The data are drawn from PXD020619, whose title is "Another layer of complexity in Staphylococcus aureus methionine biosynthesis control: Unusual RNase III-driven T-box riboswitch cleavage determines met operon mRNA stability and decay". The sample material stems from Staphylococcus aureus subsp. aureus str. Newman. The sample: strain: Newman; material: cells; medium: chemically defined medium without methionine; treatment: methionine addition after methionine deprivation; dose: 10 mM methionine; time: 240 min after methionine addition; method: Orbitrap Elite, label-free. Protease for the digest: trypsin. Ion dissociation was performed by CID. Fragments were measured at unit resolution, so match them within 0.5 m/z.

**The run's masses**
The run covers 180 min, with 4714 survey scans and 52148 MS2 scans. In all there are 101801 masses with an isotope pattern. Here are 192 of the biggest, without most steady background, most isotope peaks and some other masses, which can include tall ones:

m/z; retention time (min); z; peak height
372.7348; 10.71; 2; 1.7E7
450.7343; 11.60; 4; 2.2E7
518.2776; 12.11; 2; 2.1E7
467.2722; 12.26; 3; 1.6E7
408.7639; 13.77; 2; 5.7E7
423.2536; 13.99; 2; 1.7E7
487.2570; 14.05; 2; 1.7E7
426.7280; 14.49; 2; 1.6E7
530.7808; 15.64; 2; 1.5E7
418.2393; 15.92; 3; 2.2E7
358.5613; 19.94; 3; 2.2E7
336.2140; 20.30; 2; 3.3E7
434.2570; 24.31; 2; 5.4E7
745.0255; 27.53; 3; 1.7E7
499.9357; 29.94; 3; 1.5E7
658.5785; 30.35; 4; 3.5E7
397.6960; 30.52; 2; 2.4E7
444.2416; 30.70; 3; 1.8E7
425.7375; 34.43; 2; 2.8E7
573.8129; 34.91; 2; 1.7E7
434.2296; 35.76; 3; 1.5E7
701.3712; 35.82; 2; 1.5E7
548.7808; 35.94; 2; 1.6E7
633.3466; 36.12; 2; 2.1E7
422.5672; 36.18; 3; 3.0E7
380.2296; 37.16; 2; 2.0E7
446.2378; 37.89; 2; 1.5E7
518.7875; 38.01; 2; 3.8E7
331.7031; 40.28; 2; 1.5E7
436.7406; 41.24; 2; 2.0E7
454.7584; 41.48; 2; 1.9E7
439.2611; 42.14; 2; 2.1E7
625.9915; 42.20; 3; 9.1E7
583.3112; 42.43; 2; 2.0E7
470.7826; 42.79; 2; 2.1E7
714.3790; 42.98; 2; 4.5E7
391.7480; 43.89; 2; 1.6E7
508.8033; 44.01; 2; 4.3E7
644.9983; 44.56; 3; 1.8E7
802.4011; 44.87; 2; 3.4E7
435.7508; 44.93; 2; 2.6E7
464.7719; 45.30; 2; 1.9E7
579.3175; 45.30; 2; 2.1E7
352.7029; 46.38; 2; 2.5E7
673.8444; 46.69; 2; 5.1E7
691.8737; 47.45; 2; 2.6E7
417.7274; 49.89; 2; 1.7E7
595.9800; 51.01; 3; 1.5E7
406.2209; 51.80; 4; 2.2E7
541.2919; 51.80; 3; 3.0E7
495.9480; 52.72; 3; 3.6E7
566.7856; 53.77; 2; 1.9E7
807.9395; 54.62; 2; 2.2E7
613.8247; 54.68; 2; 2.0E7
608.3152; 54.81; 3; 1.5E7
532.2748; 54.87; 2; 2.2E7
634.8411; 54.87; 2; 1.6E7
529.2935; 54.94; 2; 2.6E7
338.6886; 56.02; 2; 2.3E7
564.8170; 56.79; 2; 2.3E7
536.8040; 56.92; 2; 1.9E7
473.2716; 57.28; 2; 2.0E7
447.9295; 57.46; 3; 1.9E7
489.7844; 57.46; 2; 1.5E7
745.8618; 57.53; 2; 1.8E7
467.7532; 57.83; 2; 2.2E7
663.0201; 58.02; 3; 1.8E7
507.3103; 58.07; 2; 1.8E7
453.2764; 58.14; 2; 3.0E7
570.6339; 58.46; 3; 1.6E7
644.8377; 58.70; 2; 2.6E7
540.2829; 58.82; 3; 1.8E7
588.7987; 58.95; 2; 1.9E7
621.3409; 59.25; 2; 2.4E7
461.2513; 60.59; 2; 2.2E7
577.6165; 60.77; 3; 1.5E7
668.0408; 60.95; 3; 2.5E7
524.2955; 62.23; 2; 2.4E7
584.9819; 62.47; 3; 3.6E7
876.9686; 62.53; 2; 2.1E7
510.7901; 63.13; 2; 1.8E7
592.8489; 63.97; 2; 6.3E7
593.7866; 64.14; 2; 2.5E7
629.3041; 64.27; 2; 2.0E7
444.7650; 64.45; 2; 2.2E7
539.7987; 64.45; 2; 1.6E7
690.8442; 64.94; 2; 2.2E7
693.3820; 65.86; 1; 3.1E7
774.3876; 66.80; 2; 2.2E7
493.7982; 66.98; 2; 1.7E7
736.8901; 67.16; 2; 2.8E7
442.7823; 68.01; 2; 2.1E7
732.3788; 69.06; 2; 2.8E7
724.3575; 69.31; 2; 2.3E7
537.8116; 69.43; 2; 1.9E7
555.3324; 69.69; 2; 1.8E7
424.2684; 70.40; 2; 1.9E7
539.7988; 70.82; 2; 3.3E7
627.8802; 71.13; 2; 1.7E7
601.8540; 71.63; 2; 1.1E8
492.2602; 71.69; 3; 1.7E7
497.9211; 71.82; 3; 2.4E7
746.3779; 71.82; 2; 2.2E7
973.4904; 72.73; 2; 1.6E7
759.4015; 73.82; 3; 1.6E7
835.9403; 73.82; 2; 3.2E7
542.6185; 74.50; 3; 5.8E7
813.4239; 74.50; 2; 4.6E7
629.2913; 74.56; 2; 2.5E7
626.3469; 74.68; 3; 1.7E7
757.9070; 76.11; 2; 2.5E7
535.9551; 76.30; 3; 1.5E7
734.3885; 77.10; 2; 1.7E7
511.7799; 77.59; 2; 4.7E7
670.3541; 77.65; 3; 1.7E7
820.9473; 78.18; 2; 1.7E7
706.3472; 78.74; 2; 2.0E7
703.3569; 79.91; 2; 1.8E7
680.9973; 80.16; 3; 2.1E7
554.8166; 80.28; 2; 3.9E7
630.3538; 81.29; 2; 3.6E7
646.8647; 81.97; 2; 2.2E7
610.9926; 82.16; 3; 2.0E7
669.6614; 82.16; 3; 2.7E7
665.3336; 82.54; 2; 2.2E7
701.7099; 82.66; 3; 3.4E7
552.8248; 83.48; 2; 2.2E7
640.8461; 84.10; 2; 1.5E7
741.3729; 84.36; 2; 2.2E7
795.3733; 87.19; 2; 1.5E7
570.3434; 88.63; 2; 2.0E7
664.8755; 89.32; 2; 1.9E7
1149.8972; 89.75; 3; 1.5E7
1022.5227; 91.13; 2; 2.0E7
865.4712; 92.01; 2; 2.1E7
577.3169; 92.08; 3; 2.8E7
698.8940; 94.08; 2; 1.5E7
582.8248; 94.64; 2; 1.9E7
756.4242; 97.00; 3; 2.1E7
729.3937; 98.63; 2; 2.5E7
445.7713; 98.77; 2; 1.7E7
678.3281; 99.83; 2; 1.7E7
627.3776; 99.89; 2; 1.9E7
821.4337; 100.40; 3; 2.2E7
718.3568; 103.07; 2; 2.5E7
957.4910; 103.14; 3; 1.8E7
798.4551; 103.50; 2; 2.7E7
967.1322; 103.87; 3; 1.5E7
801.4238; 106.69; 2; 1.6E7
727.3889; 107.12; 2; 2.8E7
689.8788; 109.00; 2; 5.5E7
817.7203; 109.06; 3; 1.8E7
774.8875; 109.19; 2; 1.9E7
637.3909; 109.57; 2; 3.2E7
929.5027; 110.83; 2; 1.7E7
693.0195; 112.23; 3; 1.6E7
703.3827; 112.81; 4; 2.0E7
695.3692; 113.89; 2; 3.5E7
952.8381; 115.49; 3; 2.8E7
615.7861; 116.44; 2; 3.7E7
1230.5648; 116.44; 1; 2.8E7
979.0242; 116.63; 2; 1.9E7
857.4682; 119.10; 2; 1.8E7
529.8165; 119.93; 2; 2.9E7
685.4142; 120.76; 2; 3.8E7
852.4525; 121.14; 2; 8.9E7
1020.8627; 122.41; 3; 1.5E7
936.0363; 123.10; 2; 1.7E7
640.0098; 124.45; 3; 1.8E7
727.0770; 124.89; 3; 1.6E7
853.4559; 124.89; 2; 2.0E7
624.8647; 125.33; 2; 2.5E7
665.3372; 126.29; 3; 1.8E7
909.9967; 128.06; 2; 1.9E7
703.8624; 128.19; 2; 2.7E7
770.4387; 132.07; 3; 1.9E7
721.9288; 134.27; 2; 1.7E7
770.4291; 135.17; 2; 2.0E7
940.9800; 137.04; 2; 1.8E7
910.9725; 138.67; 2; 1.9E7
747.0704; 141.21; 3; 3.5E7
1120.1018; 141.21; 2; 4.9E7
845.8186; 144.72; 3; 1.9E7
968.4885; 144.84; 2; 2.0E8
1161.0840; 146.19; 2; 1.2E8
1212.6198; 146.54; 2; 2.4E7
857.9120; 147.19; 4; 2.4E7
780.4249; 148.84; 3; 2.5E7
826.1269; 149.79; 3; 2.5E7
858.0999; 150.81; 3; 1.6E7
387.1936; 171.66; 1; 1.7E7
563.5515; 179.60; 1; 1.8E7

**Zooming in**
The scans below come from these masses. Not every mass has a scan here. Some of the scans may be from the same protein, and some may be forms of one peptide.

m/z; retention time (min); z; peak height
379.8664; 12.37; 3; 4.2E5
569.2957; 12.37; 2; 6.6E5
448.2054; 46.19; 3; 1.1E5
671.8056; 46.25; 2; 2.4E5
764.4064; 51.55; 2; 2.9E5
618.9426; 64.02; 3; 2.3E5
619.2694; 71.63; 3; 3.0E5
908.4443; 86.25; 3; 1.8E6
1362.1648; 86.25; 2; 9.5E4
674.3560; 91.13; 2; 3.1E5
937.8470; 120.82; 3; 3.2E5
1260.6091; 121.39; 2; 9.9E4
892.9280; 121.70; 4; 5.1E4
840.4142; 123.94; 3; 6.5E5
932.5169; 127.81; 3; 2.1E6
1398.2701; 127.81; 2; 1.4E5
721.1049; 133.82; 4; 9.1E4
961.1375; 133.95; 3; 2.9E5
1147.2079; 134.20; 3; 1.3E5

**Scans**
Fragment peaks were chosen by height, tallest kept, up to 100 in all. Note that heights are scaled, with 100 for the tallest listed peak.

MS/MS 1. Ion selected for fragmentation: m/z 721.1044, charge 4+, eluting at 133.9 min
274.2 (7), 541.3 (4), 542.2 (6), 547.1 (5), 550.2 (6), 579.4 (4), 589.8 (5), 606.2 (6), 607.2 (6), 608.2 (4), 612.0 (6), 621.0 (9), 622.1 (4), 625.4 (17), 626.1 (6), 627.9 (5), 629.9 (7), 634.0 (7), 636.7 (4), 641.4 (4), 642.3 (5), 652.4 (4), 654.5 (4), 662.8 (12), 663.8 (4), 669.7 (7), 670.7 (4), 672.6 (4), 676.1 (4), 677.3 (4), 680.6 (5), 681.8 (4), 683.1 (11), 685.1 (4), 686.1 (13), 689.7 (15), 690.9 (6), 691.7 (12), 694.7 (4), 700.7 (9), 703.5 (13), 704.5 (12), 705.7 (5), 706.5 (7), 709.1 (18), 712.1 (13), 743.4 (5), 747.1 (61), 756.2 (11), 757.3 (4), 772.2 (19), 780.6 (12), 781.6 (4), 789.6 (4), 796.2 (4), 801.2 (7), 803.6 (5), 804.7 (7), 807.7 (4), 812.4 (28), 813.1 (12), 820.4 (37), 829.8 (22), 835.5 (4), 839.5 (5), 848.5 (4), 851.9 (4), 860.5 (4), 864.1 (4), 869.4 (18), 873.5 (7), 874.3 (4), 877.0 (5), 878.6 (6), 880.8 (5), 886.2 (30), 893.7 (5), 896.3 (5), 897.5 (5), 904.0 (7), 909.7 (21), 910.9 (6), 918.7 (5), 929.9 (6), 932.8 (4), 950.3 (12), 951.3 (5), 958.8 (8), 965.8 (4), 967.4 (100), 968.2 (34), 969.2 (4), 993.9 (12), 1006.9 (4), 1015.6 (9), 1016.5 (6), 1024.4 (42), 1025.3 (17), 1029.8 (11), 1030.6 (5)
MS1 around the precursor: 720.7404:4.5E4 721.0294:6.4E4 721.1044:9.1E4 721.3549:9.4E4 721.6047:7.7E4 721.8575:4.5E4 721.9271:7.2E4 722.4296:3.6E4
Candidate: EFFGSSQLSQFMDQANPLAELTHKR, probability 99%
From: DNA-directed RNA polymerase subunit beta (rpoB, A6QEJ4)
Identified fragments:
967.4	y(8)
747.1	y(13)++
820.4	y(22)+++
968.2	y(8) M+1
886.2	y(15)++
812.4	y(14)++
909.7	b(16)++
772.2	y(20)+++
869.4	y(23)+++
625.4	y(11)++
689.7	y(12)++
950.3	y(16)++
993.9	y(17)++
662.8	y(17)+++
700.7	y(18)+++
541.3	y(4)
654.5	y(5)

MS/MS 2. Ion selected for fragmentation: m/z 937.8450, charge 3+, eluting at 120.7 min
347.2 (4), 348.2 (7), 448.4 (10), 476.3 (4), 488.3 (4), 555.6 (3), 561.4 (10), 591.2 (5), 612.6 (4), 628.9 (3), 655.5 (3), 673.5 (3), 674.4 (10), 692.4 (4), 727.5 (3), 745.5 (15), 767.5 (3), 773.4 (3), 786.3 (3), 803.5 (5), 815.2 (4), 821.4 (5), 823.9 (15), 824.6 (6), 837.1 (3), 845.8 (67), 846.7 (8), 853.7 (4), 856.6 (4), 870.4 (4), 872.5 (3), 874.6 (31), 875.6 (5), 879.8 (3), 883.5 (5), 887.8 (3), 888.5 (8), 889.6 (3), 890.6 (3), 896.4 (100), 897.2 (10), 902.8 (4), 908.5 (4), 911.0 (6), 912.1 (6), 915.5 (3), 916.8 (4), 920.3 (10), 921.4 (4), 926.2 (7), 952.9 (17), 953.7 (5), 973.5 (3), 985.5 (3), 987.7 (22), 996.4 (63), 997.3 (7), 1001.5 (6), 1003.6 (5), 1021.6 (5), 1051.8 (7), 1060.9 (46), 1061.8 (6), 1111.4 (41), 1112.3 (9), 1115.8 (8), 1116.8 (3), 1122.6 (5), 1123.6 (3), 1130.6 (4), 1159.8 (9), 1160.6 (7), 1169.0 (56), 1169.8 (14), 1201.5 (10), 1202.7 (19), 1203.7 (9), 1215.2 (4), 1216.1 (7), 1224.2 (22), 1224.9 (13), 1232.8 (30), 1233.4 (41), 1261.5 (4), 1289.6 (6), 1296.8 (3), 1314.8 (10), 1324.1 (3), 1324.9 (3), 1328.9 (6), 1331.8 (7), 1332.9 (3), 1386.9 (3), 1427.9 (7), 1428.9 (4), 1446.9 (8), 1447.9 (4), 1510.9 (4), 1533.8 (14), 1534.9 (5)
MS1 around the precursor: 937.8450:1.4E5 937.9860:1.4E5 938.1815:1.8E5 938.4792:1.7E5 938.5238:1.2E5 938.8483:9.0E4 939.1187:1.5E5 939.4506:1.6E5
Candidate: M[+15.9949]SIQDTESITPQQLINIRPVIASIK, probability 99%
From: DNA-directed RNA polymerase subunit beta (rpoB, A6QEJ4)
Identified fragments:
896.4	y(16)++
845.8	y(15)++
996.4	y(18)++ or y(9)
1169.0	y(21)++
1060.9	y(19)++
1111.4	y(20)++
1233.4	b(22)++
1232.8	y(22)++
952.9	y(17)++
674.4	b(12)++
448.4	a(4)
1201.5	b(11)-H2O
1159.8	y(21)-H2O++
1446.9	y(13)-H2O
348.2	b(3)
591.2	b(5)
1122.6	b(10)
821.4	b(7)
883.5	y(8)
692.4	b(6)
347.2	y(3)
1447.9	y(13)-H2O M+1
476.3	b(4)
727.5	y(7)
1123.6	b(10) M+1

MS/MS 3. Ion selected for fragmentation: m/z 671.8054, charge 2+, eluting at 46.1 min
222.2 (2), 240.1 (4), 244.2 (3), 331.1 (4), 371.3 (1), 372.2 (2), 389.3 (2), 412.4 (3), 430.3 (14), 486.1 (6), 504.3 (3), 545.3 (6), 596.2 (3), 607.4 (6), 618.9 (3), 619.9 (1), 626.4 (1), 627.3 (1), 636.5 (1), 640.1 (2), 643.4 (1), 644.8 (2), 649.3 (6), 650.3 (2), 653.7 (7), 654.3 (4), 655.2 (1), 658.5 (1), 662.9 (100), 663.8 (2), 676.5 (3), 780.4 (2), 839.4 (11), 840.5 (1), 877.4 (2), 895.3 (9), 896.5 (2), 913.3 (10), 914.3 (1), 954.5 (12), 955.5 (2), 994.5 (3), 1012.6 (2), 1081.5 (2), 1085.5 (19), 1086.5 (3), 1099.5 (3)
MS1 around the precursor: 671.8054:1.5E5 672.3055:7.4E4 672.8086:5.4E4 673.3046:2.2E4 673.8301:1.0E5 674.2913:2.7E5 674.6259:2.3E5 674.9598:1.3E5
Candidate: EKMDYMDVSPK, probability 99%
From: DNA-directed RNA polymerase subunit beta (rpoB, A6QEJ4)
Identified fragments:
662.9	prec-H2O++
1085.5	y(9)
430.3	y(4)
954.5	y(8)
839.4	y(7)
913.3	b(7)
895.3	b(7)-H2O
607.4	y(10)++
486.1	b(4)-H2O
649.3	b(5)-H2O
545.3	y(5)
331.1	y(3)
240.1	b(2)-H2O
244.2	y(2)
1086.5	y(9) M+1
994.5	b(8)-H2O
1099.5	b(9)
676.5	y(6)
504.3	b(4)
955.5	y(8) M+1
780.4	b(6)-H2O
389.3	b(3)
1081.5	b(9)-H2O
1012.6	b(8)
372.2	b(3)-NH3
840.5	y(7) M+1
914.3	b(7) M+1

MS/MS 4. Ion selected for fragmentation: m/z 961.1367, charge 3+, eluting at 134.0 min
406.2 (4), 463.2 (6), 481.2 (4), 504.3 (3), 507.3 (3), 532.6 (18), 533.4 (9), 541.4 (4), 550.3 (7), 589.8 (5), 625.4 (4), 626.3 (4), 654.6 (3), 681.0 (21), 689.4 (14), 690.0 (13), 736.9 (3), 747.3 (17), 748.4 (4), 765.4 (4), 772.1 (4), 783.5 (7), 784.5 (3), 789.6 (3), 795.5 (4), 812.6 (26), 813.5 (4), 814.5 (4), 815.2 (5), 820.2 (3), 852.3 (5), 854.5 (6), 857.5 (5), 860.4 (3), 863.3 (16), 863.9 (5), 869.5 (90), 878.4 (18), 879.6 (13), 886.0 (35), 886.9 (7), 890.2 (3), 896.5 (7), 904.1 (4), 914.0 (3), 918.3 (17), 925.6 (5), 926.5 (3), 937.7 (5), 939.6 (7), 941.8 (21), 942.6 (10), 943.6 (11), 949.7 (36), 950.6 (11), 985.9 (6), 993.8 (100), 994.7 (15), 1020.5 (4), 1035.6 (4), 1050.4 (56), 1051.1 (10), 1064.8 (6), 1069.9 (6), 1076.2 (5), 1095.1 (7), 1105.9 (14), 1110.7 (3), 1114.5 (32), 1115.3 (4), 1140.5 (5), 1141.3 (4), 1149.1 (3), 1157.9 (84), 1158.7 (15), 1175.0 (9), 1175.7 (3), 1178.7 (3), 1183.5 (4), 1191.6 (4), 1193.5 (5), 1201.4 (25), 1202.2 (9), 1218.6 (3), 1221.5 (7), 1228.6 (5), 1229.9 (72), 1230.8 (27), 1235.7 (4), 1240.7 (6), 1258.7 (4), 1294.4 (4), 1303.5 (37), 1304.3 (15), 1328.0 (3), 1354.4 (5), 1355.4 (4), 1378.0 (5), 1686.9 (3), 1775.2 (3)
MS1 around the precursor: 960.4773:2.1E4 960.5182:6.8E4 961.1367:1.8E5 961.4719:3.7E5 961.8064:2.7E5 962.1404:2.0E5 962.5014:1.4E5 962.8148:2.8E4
The same neutral mass as scan 1, in a different charge state and at about the same time. The peaks in common include scan 1's y(4), y(5), y(12)++, y(13)++, y(14)++, y(15)++, y(17)++ and y(23)+++.
Candidate: EFFGSSQLSQFMDQANPLAELTHKR, probability 99%
From: DNA-directed RNA polymerase subunit beta (rpoB, A6QEJ4)
Identified fragments:
993.8	y(17)++
869.5	y(23)+++
1157.9	y(20)++
1229.9	y(22)++
1050.4	y(18)++ or b(19)++
1303.5	y(23)++
886.0	y(15)++
1114.5	b(20)++ or y(19)++
812.6	y(14)++
1201.4	y(21)++
878.4	b(8)-H2O
918.3	y(24)+++
747.3	y(13)++
689.4	y(12)++
896.5	b(8)
550.3	b(5)-H2O
463.2	b(4)-H2O
1064.8	y(9)
854.5	y(7)
852.3	b(15)++
541.4	y(4)
406.2	b(3)-H2O
481.2	b(4)
1258.7	b(11)
1178.7	y(10)
654.6	y(5)

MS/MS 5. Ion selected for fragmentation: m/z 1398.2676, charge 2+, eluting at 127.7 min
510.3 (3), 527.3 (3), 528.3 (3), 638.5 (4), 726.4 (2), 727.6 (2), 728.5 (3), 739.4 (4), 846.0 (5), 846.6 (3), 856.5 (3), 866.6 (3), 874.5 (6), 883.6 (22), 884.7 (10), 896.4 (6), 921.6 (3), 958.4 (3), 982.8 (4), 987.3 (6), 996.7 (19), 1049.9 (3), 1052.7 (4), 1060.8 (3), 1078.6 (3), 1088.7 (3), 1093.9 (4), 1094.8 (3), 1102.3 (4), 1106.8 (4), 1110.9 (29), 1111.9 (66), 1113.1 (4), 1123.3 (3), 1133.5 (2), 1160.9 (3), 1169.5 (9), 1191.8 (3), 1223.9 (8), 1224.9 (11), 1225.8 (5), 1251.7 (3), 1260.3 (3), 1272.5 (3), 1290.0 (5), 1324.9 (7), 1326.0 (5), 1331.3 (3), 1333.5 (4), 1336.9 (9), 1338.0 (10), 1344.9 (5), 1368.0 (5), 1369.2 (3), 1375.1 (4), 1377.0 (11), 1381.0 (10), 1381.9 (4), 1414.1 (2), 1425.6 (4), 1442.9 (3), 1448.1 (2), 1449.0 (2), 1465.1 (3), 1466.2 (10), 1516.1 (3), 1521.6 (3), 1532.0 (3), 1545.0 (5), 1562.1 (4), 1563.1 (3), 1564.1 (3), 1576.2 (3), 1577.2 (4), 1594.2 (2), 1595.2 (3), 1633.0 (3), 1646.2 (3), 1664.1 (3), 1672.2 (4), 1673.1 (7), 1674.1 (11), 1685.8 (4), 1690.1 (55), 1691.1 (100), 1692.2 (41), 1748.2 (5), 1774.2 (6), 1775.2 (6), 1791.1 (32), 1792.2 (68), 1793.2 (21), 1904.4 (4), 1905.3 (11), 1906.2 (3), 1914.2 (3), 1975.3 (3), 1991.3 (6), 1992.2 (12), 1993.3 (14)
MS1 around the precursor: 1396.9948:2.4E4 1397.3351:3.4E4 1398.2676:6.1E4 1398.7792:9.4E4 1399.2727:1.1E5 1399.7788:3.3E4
Against scan 2, the neutral mass is about 15.99 Da lighter. Recurring here: scan 2's y(7), y(8) and y(19)++.
Candidate: MSIQDTESITPQQLINIRPVIASIK, probability 99%
From: DNA-directed RNA polymerase subunit beta (rpoB, A6QEJ4)
Identified fragments:
1690.1	y(15)
1791.1	y(16)
1110.9	y(10)
883.6	y(8)
996.7	y(9)
884.7	y(8) M+1
1336.9	y(12)
1223.9	y(11)
1673.1	y(15)-NH3
1991.3	y(18)
874.5	b(8)-H2O
1904.4	y(17)
1088.7	b(10)-H2O
866.6	y(8)-NH3
1465.1	y(13)
1060.8	y(19)++
1078.6	a(10)
727.6	y(7)

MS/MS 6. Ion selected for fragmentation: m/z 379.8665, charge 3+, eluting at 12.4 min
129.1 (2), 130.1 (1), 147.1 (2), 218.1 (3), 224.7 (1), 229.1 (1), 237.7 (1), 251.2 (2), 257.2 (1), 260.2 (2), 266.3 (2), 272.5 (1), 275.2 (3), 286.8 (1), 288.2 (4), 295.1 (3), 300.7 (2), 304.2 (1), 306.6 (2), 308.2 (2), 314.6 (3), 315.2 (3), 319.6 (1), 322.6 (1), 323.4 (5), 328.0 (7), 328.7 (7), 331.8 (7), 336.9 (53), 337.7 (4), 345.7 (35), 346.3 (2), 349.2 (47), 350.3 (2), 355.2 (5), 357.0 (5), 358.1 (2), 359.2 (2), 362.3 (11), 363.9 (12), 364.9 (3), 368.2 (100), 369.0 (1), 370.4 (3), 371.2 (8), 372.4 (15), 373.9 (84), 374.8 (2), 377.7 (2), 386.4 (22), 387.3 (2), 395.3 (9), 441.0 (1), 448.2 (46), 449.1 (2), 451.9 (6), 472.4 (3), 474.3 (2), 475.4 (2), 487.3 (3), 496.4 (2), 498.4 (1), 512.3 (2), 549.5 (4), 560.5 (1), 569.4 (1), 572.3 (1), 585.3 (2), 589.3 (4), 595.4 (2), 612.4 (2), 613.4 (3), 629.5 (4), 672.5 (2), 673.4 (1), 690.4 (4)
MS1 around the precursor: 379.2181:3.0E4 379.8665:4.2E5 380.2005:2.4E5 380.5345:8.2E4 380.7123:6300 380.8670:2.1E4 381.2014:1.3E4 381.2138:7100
Candidate: FRGNNTVMAK, probability 99%
From: DNA-directed RNA polymerase subunit beta (rpoB, A6QEJ4)
Identified fragments:
373.9	prec-H2O+++
336.9	b(6)-H2O++
349.2	y(3)
448.2	y(4)
345.7	b(6)++
386.4	b(7)-H2O++
395.3	b(7)++
589.3	b(5)
690.4	b(6)
218.1	y(2)
275.2	y(5)++
449.1	y(4) M+1
475.4	b(4)
350.3	y(3) M+1

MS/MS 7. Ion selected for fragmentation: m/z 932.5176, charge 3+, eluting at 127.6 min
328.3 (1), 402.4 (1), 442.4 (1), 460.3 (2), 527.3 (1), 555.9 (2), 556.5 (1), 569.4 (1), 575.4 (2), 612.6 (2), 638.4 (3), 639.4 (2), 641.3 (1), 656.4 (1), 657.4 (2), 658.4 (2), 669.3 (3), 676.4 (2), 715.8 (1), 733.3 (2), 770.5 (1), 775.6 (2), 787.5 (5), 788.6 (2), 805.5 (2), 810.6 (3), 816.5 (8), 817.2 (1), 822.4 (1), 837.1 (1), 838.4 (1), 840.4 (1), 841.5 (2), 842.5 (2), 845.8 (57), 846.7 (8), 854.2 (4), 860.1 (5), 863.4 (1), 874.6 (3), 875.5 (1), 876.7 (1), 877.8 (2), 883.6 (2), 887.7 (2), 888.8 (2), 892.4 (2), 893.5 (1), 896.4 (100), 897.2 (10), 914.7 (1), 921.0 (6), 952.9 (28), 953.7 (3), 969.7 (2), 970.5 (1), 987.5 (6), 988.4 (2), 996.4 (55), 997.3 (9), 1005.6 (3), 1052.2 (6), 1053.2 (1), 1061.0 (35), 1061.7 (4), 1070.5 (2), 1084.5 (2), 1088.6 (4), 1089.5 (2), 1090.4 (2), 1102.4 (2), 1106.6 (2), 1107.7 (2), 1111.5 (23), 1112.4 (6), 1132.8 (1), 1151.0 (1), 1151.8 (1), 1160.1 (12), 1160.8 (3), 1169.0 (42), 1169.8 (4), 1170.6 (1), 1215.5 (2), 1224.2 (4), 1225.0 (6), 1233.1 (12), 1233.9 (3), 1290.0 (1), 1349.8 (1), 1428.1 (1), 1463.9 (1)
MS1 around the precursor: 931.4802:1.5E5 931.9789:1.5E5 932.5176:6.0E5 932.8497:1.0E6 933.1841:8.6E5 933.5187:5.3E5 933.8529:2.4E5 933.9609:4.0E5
Compared with scan 2, the neutral mass is about 15.98 Da lighter. Recurring here: that scan's y(15)++, y(16)++, y(17)++, y(19)++, y(20)++, y(21)++ and y(22)++. Shifted by that mass: scan 2's b(5) to 575.4, b(7) to 805.5, b(10) to 1106.6.
Candidate: MSIQDTESITPQQLINIRPVIASIK, probability 99%
From: DNA-directed RNA polymerase subunit beta (rpoB, A6QEJ4)
Identified fragments:
896.4	y(16)++
845.8	y(15)++
996.4	y(18)++ or y(9)
1169.0	y(21)++
1061.0	y(19)++
952.9	y(17)++
1111.5	y(20)++
1160.1	y(21)-NH3++ or y(21)-H2O++
1233.1	y(22)++
860.1	y(23)+++
1088.6	b(10)-H2O
1005.6	b(9)
669.3	y(12)++
1106.6	b(10)
805.5	b(7)
575.4	b(5)
657.4	b(12)-H2O++
1107.7	b(10) M+1
1089.5	b(10)-H2O M+1

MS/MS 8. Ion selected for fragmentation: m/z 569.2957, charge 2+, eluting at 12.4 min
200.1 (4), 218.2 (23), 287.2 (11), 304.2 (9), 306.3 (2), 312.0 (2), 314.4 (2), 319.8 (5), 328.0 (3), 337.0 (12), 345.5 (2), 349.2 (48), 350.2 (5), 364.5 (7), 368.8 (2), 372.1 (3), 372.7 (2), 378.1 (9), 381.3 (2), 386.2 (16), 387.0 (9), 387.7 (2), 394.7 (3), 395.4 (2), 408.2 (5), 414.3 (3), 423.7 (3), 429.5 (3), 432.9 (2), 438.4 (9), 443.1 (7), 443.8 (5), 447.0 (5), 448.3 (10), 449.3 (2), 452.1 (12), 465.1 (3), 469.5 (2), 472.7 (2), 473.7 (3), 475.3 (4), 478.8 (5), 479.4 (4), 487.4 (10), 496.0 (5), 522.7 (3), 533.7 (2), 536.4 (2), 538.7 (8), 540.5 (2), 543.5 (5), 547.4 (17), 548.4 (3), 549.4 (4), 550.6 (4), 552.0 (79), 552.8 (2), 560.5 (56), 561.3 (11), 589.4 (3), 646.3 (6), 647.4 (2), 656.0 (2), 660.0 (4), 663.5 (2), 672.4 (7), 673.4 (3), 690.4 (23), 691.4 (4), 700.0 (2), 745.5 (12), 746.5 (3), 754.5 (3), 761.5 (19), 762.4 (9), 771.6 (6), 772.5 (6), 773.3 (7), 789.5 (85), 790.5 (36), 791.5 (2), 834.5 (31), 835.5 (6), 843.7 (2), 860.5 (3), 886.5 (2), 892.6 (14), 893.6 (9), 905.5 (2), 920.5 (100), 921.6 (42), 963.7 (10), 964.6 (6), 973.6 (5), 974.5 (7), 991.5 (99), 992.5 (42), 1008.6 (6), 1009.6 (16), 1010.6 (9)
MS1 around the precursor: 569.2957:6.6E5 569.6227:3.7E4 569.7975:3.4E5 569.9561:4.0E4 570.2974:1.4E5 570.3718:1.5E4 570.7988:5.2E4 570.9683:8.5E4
The same neutral mass as scan 6, in a different charge state and at about the same time. Shared peaks include that scan's b(4), b(5), b(6), y(2), y(3) and y(4).
Candidate: FRGNNTVMAK, probability 99%
From: DNA-directed RNA polymerase subunit beta (rpoB, A6QEJ4)
Identified fragments:
920.5	b(8)
991.5	b(9)
789.5	b(7)
560.5	prec-H2O++
349.2	y(3)
921.6	b(8) M+1
992.5	b(9) M+1
790.5	b(7) M+1
834.5	y(8)
690.4	b(6)
218.2	y(2)
761.5	a(7)
287.2	b(2)-NH3
448.3	y(4)
304.2	b(2)
672.4	b(6)-H2O
974.5	b(9)-NH3
772.5	b(7)-NH3
835.5	y(8) M+1
350.2	y(3) M+1
691.4	b(6) M+1
549.4	y(5)
200.1	y(2)-H2O
475.3	b(4)
589.4	b(5)
663.5	y(6)
449.3	y(4) M+1

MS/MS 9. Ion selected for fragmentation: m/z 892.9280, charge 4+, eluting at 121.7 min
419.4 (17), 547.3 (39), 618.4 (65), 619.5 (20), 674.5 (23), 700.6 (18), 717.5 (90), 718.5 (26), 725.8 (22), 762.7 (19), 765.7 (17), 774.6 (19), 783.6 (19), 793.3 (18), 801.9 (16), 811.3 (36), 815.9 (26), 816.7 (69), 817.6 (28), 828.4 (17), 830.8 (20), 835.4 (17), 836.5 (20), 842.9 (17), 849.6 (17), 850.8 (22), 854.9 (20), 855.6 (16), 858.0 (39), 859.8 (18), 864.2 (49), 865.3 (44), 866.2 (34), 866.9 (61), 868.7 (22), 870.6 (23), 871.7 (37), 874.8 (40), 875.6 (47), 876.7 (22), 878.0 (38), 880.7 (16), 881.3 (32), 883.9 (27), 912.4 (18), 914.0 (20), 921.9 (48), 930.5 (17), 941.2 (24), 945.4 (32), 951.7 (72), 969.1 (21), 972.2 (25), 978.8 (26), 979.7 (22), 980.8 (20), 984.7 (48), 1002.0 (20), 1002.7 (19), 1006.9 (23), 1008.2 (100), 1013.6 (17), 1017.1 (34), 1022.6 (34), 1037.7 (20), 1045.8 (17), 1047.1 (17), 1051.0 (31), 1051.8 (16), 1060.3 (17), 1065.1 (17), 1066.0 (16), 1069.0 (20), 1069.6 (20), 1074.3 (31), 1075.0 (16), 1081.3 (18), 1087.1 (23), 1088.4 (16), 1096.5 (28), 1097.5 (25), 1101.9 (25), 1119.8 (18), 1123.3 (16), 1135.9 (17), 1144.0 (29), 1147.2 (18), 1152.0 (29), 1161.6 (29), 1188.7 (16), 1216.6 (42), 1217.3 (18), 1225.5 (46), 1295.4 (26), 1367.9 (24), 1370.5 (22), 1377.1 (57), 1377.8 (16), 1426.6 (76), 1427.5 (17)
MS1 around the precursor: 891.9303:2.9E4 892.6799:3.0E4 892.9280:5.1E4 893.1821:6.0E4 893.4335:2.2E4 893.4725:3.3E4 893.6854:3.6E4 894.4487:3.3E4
Candidate: KVDLDTHAITDQ[+0.9840]IDYLTADEEDSYVVAQANSK, probability 55% or KVDLDTHAITDQIDYLTADEEDSYVVAQANSK selected as M+1, probability 15%
From: DNA-directed RNA polymerase subunit beta (rpoB, A6QEJ4), if the peptide is right
Identified fragments, assuming the first:
1008.2	b(18)++
717.5	y(7)
1426.6	b(25)++
951.7	b(25)+++
816.7	y(8)
618.4	y(6)
1377.1	b(24)++
864.2	y(16)++
984.7	b(26)+++
921.9	b(16)++
547.3	y(5)
817.6	y(8) M+1
718.5	y(7) M+1
619.5	y(6) M+1
1002.0	y(18)++
419.4	y(4)
880.7	b(8)

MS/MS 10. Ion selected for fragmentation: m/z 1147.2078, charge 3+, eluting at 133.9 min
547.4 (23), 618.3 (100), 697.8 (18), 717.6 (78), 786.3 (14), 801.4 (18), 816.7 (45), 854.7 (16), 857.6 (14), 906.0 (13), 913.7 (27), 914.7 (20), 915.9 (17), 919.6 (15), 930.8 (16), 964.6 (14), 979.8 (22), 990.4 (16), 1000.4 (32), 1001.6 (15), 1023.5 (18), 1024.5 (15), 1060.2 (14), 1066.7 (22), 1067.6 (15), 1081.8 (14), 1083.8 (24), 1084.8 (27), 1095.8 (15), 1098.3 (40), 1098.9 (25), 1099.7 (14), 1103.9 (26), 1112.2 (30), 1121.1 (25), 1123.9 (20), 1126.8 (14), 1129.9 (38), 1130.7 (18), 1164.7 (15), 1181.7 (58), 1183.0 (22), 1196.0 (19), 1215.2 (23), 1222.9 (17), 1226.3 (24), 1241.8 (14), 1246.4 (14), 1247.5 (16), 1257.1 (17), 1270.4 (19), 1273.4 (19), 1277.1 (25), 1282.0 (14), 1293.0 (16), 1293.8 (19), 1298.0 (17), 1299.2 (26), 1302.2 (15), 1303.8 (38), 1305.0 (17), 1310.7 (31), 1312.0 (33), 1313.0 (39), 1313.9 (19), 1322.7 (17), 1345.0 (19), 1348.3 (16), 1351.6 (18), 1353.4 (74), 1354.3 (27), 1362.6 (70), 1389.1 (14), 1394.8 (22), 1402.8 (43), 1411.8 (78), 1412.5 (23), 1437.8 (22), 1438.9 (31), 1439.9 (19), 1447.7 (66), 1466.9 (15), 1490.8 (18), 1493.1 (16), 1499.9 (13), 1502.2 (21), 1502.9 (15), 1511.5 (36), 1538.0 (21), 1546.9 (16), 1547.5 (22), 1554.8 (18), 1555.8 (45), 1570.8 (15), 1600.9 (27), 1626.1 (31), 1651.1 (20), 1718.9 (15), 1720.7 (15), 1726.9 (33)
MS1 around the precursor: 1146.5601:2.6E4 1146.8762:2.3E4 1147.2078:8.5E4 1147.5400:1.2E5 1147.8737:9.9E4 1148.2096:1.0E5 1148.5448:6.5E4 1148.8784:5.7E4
Candidate: VDLDTHAITDQIDYLTADEEDSYVVAQANSK, probability 99%
From: DNA-directed RNA polymerase subunit beta (rpoB, A6QEJ4)
Identified fragments:
618.3	y(6)
717.6	y(7)
1411.8	b(25)++
1353.4	b(24)-H2O++
1362.6	b(24)++
1181.7	y(11)
816.7	y(8)
1402.8	b(25)-H2O++
1313.0	b(23)++
1303.8	b(23)-H2O++
1511.5	b(27)++
1726.9	y(16)
1310.7	y(12)
1600.9	b(14)
547.4	y(5)
1437.8	b(13)
979.8	y(9)
1066.7	y(10)
1345.0	y(24)++
1554.8	y(14)
1322.7	b(12)
1546.9	b(28)++
1067.6	y(10) M+1
1164.7	y(11)-NH3
857.6	b(15)++
1081.8	b(10)

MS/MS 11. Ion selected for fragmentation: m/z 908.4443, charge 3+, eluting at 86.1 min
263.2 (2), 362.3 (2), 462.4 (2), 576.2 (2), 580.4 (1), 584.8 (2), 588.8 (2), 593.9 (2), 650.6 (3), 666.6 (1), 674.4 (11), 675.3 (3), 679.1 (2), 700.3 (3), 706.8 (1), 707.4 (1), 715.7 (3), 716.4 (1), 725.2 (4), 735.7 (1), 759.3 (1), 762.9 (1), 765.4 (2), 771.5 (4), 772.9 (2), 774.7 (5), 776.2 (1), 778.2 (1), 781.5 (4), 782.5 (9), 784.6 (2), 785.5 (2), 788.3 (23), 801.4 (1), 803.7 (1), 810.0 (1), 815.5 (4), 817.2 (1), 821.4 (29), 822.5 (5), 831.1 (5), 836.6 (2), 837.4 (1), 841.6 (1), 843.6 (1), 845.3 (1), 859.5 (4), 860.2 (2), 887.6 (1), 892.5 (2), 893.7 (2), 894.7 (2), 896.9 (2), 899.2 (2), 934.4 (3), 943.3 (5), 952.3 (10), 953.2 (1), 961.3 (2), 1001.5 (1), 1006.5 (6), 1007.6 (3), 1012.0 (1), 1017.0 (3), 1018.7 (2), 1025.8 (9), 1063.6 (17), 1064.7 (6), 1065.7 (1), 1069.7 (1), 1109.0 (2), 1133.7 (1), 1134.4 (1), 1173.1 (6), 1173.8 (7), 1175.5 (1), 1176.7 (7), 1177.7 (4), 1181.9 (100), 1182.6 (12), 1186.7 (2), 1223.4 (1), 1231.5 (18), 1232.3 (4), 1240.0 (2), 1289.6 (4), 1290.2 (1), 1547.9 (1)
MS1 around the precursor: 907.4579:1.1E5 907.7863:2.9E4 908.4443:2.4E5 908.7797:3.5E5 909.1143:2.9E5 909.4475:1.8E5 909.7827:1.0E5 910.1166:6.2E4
Candidate: VYVPNDDEGRTTTVIGNAFPDSEVK, probability 99%
From: DNA-directed RNA polymerase subunit beta (rpoB, A6QEJ4)
Identified fragments:
1181.9	y(22)++
821.4	y(7)
788.3	y(22)+++
1231.5	y(23)++
1063.6	y(10)
674.4	y(6)
952.3	b(18)++ or y(18)-H2O++
1025.8	b(19)++
782.5	y(22)-H2O+++ or y(22)-NH3+++
1176.7	y(11)
1006.5	y(9)
1064.7	y(10) M+1
831.1	b(15)++
822.5	y(7) M+1
774.7	b(14)++
1177.7	y(11) M+1
725.2	b(13)++
1007.6	y(9) M+1
675.3	y(6) M+1
765.4	b(14)-H2O++

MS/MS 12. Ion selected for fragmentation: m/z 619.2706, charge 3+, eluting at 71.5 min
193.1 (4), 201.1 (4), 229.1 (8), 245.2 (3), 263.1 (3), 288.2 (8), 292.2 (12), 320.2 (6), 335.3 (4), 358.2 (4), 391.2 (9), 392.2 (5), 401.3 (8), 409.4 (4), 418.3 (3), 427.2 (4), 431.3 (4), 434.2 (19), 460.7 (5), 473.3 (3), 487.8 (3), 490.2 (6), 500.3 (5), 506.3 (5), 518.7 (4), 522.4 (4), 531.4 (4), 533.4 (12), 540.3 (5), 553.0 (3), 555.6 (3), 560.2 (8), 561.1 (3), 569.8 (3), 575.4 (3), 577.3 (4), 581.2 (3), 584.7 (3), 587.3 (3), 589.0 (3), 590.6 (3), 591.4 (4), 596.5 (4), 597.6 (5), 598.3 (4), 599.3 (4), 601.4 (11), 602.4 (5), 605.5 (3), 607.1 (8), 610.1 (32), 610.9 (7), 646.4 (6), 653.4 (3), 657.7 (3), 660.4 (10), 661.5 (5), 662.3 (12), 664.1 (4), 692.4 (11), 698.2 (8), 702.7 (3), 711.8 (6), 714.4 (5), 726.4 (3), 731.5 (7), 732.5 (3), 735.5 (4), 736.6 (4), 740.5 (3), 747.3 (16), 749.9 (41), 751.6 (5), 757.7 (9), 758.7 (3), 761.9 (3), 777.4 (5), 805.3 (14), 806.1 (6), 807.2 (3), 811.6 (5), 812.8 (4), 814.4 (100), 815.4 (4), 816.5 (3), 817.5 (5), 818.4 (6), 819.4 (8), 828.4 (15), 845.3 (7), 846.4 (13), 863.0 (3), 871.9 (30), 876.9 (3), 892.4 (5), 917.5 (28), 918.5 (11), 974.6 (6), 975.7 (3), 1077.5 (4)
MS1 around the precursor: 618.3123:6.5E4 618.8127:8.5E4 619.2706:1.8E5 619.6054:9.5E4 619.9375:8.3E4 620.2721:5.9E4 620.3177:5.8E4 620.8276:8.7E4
Candidate: LDEN[+0.9840]GRFMDDEVVC[+57.0215]R, probability 98%
From: DNA-directed RNA polymerase subunit beta (rpoB, A6QEJ4)
Identified fragments:
814.4	y(13)++
749.9	y(12)++
871.9	y(14)++
434.2	y(3)
805.3	y(13)-H2O++ or a(7)
533.4	y(4)
662.3	y(5) or b(11)++
692.4	y(11)++
229.1	b(2)
892.4	y(7)
777.4	y(6)
358.2	b(3)
473.3	b(4)

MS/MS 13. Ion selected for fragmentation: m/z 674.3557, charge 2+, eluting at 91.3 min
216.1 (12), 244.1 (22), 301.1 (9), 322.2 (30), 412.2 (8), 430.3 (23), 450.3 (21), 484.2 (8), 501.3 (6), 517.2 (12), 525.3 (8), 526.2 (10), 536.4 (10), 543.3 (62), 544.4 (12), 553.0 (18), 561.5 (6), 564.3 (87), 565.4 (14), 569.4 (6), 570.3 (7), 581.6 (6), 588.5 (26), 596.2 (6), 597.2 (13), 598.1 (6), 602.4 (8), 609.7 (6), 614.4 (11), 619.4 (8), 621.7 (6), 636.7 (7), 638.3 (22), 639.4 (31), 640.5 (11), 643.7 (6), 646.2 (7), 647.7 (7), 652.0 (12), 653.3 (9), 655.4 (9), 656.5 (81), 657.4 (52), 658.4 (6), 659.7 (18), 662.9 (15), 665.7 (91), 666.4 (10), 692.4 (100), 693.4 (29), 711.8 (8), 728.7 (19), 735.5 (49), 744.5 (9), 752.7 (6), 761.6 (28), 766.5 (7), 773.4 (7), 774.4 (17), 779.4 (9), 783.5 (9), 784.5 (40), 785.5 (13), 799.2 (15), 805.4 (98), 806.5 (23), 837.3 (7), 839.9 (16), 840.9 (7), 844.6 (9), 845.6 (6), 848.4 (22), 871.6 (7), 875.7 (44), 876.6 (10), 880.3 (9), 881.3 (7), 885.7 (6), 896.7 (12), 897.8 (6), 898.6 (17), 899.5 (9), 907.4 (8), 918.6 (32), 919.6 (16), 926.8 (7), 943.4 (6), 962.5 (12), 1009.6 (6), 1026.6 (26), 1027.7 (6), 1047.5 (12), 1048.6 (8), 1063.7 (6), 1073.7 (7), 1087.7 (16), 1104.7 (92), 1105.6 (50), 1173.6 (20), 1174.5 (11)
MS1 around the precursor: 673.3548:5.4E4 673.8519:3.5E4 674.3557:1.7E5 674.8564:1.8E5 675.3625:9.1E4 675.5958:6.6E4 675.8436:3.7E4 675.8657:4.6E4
Candidate: [+57.0215]-SVGELLQNQFR, probability 75%
From: DNA-directed RNA polymerase subunit beta (rpoB, A6QEJ4), if the peptide is right
Identified fragments:
692.4	y(5)
805.4	y(6)
1104.7	y(9)
665.7	prec-H2O++
564.3	y(4)
656.5	b(6)
543.3	b(5)
1105.6	y(9) M+1
784.5	b(7)
918.6	y(7)
322.2	y(2)
693.4	y(5) M+1
1026.6	b(9)
806.5	y(6) M+1
430.3	b(4)
244.1	b(2)
450.3	y(3)
1173.6	b(10)
553.0	y(9)++
898.6	b(8)
919.6	y(7) M+1
565.4	y(4) M+1
785.5	b(7) M+1
544.4	b(5) M+1
216.1	a(2)
1174.5	b(10) M+1
301.1	b(3)
899.5	b(8) M+1
602.4	y(10)++
525.3	b(5)-H2O
412.2	b(4)-H2O
766.5	b(7)-H2O
1027.7	b(9) M+1
1009.6	b(9)-NH3

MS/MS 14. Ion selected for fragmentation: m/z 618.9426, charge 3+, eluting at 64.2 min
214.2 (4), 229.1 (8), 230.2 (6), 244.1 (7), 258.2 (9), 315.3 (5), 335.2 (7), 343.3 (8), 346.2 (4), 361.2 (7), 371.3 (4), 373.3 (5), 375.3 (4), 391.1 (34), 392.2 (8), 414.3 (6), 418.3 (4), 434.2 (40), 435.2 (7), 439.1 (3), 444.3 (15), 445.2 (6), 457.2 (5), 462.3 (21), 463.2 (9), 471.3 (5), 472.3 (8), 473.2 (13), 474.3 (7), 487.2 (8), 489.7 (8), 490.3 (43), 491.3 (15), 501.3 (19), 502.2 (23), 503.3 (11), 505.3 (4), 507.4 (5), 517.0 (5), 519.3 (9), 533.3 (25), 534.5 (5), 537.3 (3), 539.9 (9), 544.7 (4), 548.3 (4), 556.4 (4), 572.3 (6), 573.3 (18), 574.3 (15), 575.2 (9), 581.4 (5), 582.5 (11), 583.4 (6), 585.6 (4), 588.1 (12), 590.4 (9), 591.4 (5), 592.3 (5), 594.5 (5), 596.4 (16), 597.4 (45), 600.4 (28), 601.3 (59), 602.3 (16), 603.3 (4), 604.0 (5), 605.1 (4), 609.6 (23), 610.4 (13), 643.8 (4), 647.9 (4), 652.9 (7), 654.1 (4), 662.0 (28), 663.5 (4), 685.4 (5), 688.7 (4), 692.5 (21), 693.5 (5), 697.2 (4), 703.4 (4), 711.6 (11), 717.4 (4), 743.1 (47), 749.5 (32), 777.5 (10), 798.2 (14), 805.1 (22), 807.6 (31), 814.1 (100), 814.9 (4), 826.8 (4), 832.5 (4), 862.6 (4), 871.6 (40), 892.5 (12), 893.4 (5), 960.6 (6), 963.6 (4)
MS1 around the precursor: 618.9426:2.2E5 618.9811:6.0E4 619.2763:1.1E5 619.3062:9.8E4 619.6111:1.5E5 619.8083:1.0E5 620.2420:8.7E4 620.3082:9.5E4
Against scan 12, the neutral mass is about 0.98 Da lighter. Recurring here: scan 12's y(3), y(4), y(6), y(7), y(11)++, y(12)++, y(13)++ and y(14)++.
Candidate: LDENGRFMDDEVVC[+57.0215]R, probability 99%
From: DNA-directed RNA polymerase subunit beta (rpoB, A6QEJ4)
Identified fragments:
814.1	y(13)++
597.4	b(10)++
871.6	y(14)++
434.2	y(3)
749.5	y(12)++
662.0	b(11)++
533.3	y(4)
692.5	y(11)++
473.2	b(8)-H2O++
892.5	y(7)
711.6	b(12)++
777.5	y(6)
539.9	b(9)++
229.1	b(2)
343.3	b(6)++
472.3	b(4)
335.2	y(2)
435.2	y(3) M+1
893.4	y(7) M+1
685.4	b(6)
534.5	y(4) M+1

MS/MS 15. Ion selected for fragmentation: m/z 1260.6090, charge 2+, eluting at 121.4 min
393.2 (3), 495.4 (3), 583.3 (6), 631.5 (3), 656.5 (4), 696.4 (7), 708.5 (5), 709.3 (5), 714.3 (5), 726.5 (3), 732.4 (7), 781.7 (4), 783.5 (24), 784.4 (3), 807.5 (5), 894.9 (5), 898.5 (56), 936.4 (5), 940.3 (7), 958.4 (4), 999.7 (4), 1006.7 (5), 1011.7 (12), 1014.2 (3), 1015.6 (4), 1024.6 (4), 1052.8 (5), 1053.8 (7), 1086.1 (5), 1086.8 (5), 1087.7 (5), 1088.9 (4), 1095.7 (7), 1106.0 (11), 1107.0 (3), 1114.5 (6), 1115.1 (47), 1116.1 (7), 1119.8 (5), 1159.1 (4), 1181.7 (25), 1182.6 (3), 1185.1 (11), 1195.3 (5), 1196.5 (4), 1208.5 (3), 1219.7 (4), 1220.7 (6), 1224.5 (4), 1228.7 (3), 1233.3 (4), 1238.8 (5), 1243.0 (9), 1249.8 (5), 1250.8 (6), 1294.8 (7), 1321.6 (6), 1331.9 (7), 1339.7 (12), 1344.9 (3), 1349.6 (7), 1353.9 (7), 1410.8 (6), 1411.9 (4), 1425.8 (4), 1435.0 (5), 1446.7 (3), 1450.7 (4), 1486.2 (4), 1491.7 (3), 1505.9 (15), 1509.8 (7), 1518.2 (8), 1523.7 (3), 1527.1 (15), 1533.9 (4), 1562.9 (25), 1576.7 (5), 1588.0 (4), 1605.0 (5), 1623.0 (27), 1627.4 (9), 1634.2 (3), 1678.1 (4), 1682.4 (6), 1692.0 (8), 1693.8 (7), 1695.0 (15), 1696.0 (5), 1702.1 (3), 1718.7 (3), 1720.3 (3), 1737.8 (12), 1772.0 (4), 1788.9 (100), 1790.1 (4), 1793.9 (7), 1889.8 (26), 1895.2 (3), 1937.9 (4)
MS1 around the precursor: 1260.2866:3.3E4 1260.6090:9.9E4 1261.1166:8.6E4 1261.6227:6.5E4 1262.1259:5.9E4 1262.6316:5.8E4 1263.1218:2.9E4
Candidate: MC[+57.0215]PIETPEGPNIGLIN[+0.9840]SLSSYAR, probability 85% or MC[+57.0215]PLETPEGPNIGLIN[+0.9840]SLSSYAR, probability 10%
From: DNA-directed RNA polymerase subunit beta (rpoB, A6QEJ4)
Identified fragments, assuming the first:
1788.9	y(17)
898.5	y(8)
1115.1	y(21)++
1623.0	b(15)
1181.7	y(11)
1562.9	y(15)
783.5	y(7)
1505.9	y(14)
1011.7	y(9)
1339.7	b(12)
1737.8	b(16)
1692.0	y(16)
1294.8	y(12)
732.4	b(6)
1509.8	b(14)
696.4	y(6)
583.3	y(5)
1321.6	b(12)-H2O
714.3	b(6)-H2O
1790.1	y(17) M+1
1937.9	b(18)
1772.0	y(17)-NH3
1015.6	b(9)
1182.6	y(11) M+1
1491.7	b(14)-H2O
631.5	b(5)
784.4	y(7) M+1
1208.5	b(11)-H2O

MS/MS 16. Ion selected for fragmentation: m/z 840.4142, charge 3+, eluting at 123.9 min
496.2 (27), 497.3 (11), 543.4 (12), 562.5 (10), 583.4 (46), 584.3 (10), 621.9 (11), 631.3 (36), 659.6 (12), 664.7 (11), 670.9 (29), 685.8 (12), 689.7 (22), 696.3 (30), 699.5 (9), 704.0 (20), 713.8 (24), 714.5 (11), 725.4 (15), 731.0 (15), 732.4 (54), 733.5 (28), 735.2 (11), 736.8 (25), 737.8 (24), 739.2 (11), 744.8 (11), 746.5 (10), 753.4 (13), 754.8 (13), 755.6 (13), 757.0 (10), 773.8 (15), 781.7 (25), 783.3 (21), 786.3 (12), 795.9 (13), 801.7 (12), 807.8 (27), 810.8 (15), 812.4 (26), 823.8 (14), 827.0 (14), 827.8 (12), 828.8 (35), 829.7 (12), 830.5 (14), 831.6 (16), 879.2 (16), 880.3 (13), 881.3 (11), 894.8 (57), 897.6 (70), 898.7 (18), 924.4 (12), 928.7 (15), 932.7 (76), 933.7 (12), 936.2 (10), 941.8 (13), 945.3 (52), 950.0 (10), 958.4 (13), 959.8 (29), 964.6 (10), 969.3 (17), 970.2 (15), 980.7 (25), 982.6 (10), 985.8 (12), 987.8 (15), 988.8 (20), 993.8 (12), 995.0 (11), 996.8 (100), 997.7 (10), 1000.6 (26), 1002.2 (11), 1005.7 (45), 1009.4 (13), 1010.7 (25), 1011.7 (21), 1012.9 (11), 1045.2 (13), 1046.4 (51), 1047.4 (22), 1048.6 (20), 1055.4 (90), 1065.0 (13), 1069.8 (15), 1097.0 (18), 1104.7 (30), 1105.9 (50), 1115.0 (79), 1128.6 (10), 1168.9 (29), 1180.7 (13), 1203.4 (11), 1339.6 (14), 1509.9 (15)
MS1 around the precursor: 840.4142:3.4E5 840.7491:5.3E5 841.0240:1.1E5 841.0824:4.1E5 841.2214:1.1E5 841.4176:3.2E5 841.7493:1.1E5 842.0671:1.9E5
Candidate: MC[+57.0215]PIETPEGPNIGLINSLSSYAR, probability 50% or MC[+57.0215]PLETPEGPNIGLINSLSSYAR, probability 50%
From: DNA-directed RNA polymerase subunit beta (rpoB, A6QEJ4)
Identified fragments, assuming the first:
1115.0	y(21)++
897.6	y(8)
894.8	y(17)++
732.4	b(6)
945.3	y(18)++
583.4	y(5)
631.3	b(5)
733.5	b(6) M+1
496.2	y(4)
781.7	y(15)++
1010.7	y(9)
898.7	y(8) M+1
969.3	b(18)++
1339.6	b(12)
1180.7	y(11)
958.4	b(8)
497.3	y(4) M+1
562.5	y(10)++
584.3	y(5) M+1

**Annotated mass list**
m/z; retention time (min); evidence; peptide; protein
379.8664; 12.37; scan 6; FRGNNTVMAK; rpoB
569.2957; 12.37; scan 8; FRGNNTVMAK; rpoB
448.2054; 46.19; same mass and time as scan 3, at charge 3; EKMDYMDVSPK; rpoB
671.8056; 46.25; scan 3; EKMDYMDVSPK; rpoB
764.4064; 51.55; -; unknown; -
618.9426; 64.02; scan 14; LDENGRFMDDEVVC[+57.0215]R; rpoB
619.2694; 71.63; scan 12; LDEN[+0.9840]GRFMDDEVVC[+57.0215]R; rpoB
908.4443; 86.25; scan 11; VYVPNDDEGRTTTVIGNAFPDSEVK; rpoB
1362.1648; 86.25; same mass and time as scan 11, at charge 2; VYVPNDDEGRTTTVIGNAFPDSEVK; rpoB
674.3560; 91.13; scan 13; [+57.0215]-SVGELLQNQFR (uncertain); rpoB, if the peptide is right
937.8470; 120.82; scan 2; M[+15.9949]SIQDTESITPQQLINIRPVIASIK; rpoB
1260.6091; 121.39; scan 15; MC[+57.0215]PIETPEGPNIGLIN[+0.9840]SLSSYAR; rpoB
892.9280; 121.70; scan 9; KVDLDTHAITDQ[+0.9840]IDYLTADEEDSYVVAQANSK (uncertain); rpoB, if the peptide is right
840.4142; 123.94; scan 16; MC[+57.0215]PIETPEGPNIGLINSLSSYAR (I or L uncertain); rpoB
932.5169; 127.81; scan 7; MSIQDTESITPQQLINIRPVIASIK; rpoB
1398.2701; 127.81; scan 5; MSIQDTESITPQQLINIRPVIASIK; rpoB
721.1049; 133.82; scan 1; EFFGSSQLSQFMDQANPLAELTHKR; rpoB
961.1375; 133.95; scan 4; EFFGSSQLSQFMDQANPLAELTHKR; rpoB
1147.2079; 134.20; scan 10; VDLDTHAITDQIDYLTADEEDSYVVAQANSK; rpoB

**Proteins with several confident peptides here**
- Scans 1, 2, 3, 4, 5, 6, 7, 8, 10, 11, 12, 14, 15 and 16: 8 peptides of DNA-directed RNA polymerase subunit beta (rpoB, A6QEJ4). These scans cover residues 349-373, 434-483, 513-535 and 549-615 of its 1183 residues. Scans 9 and 13 may belong here too.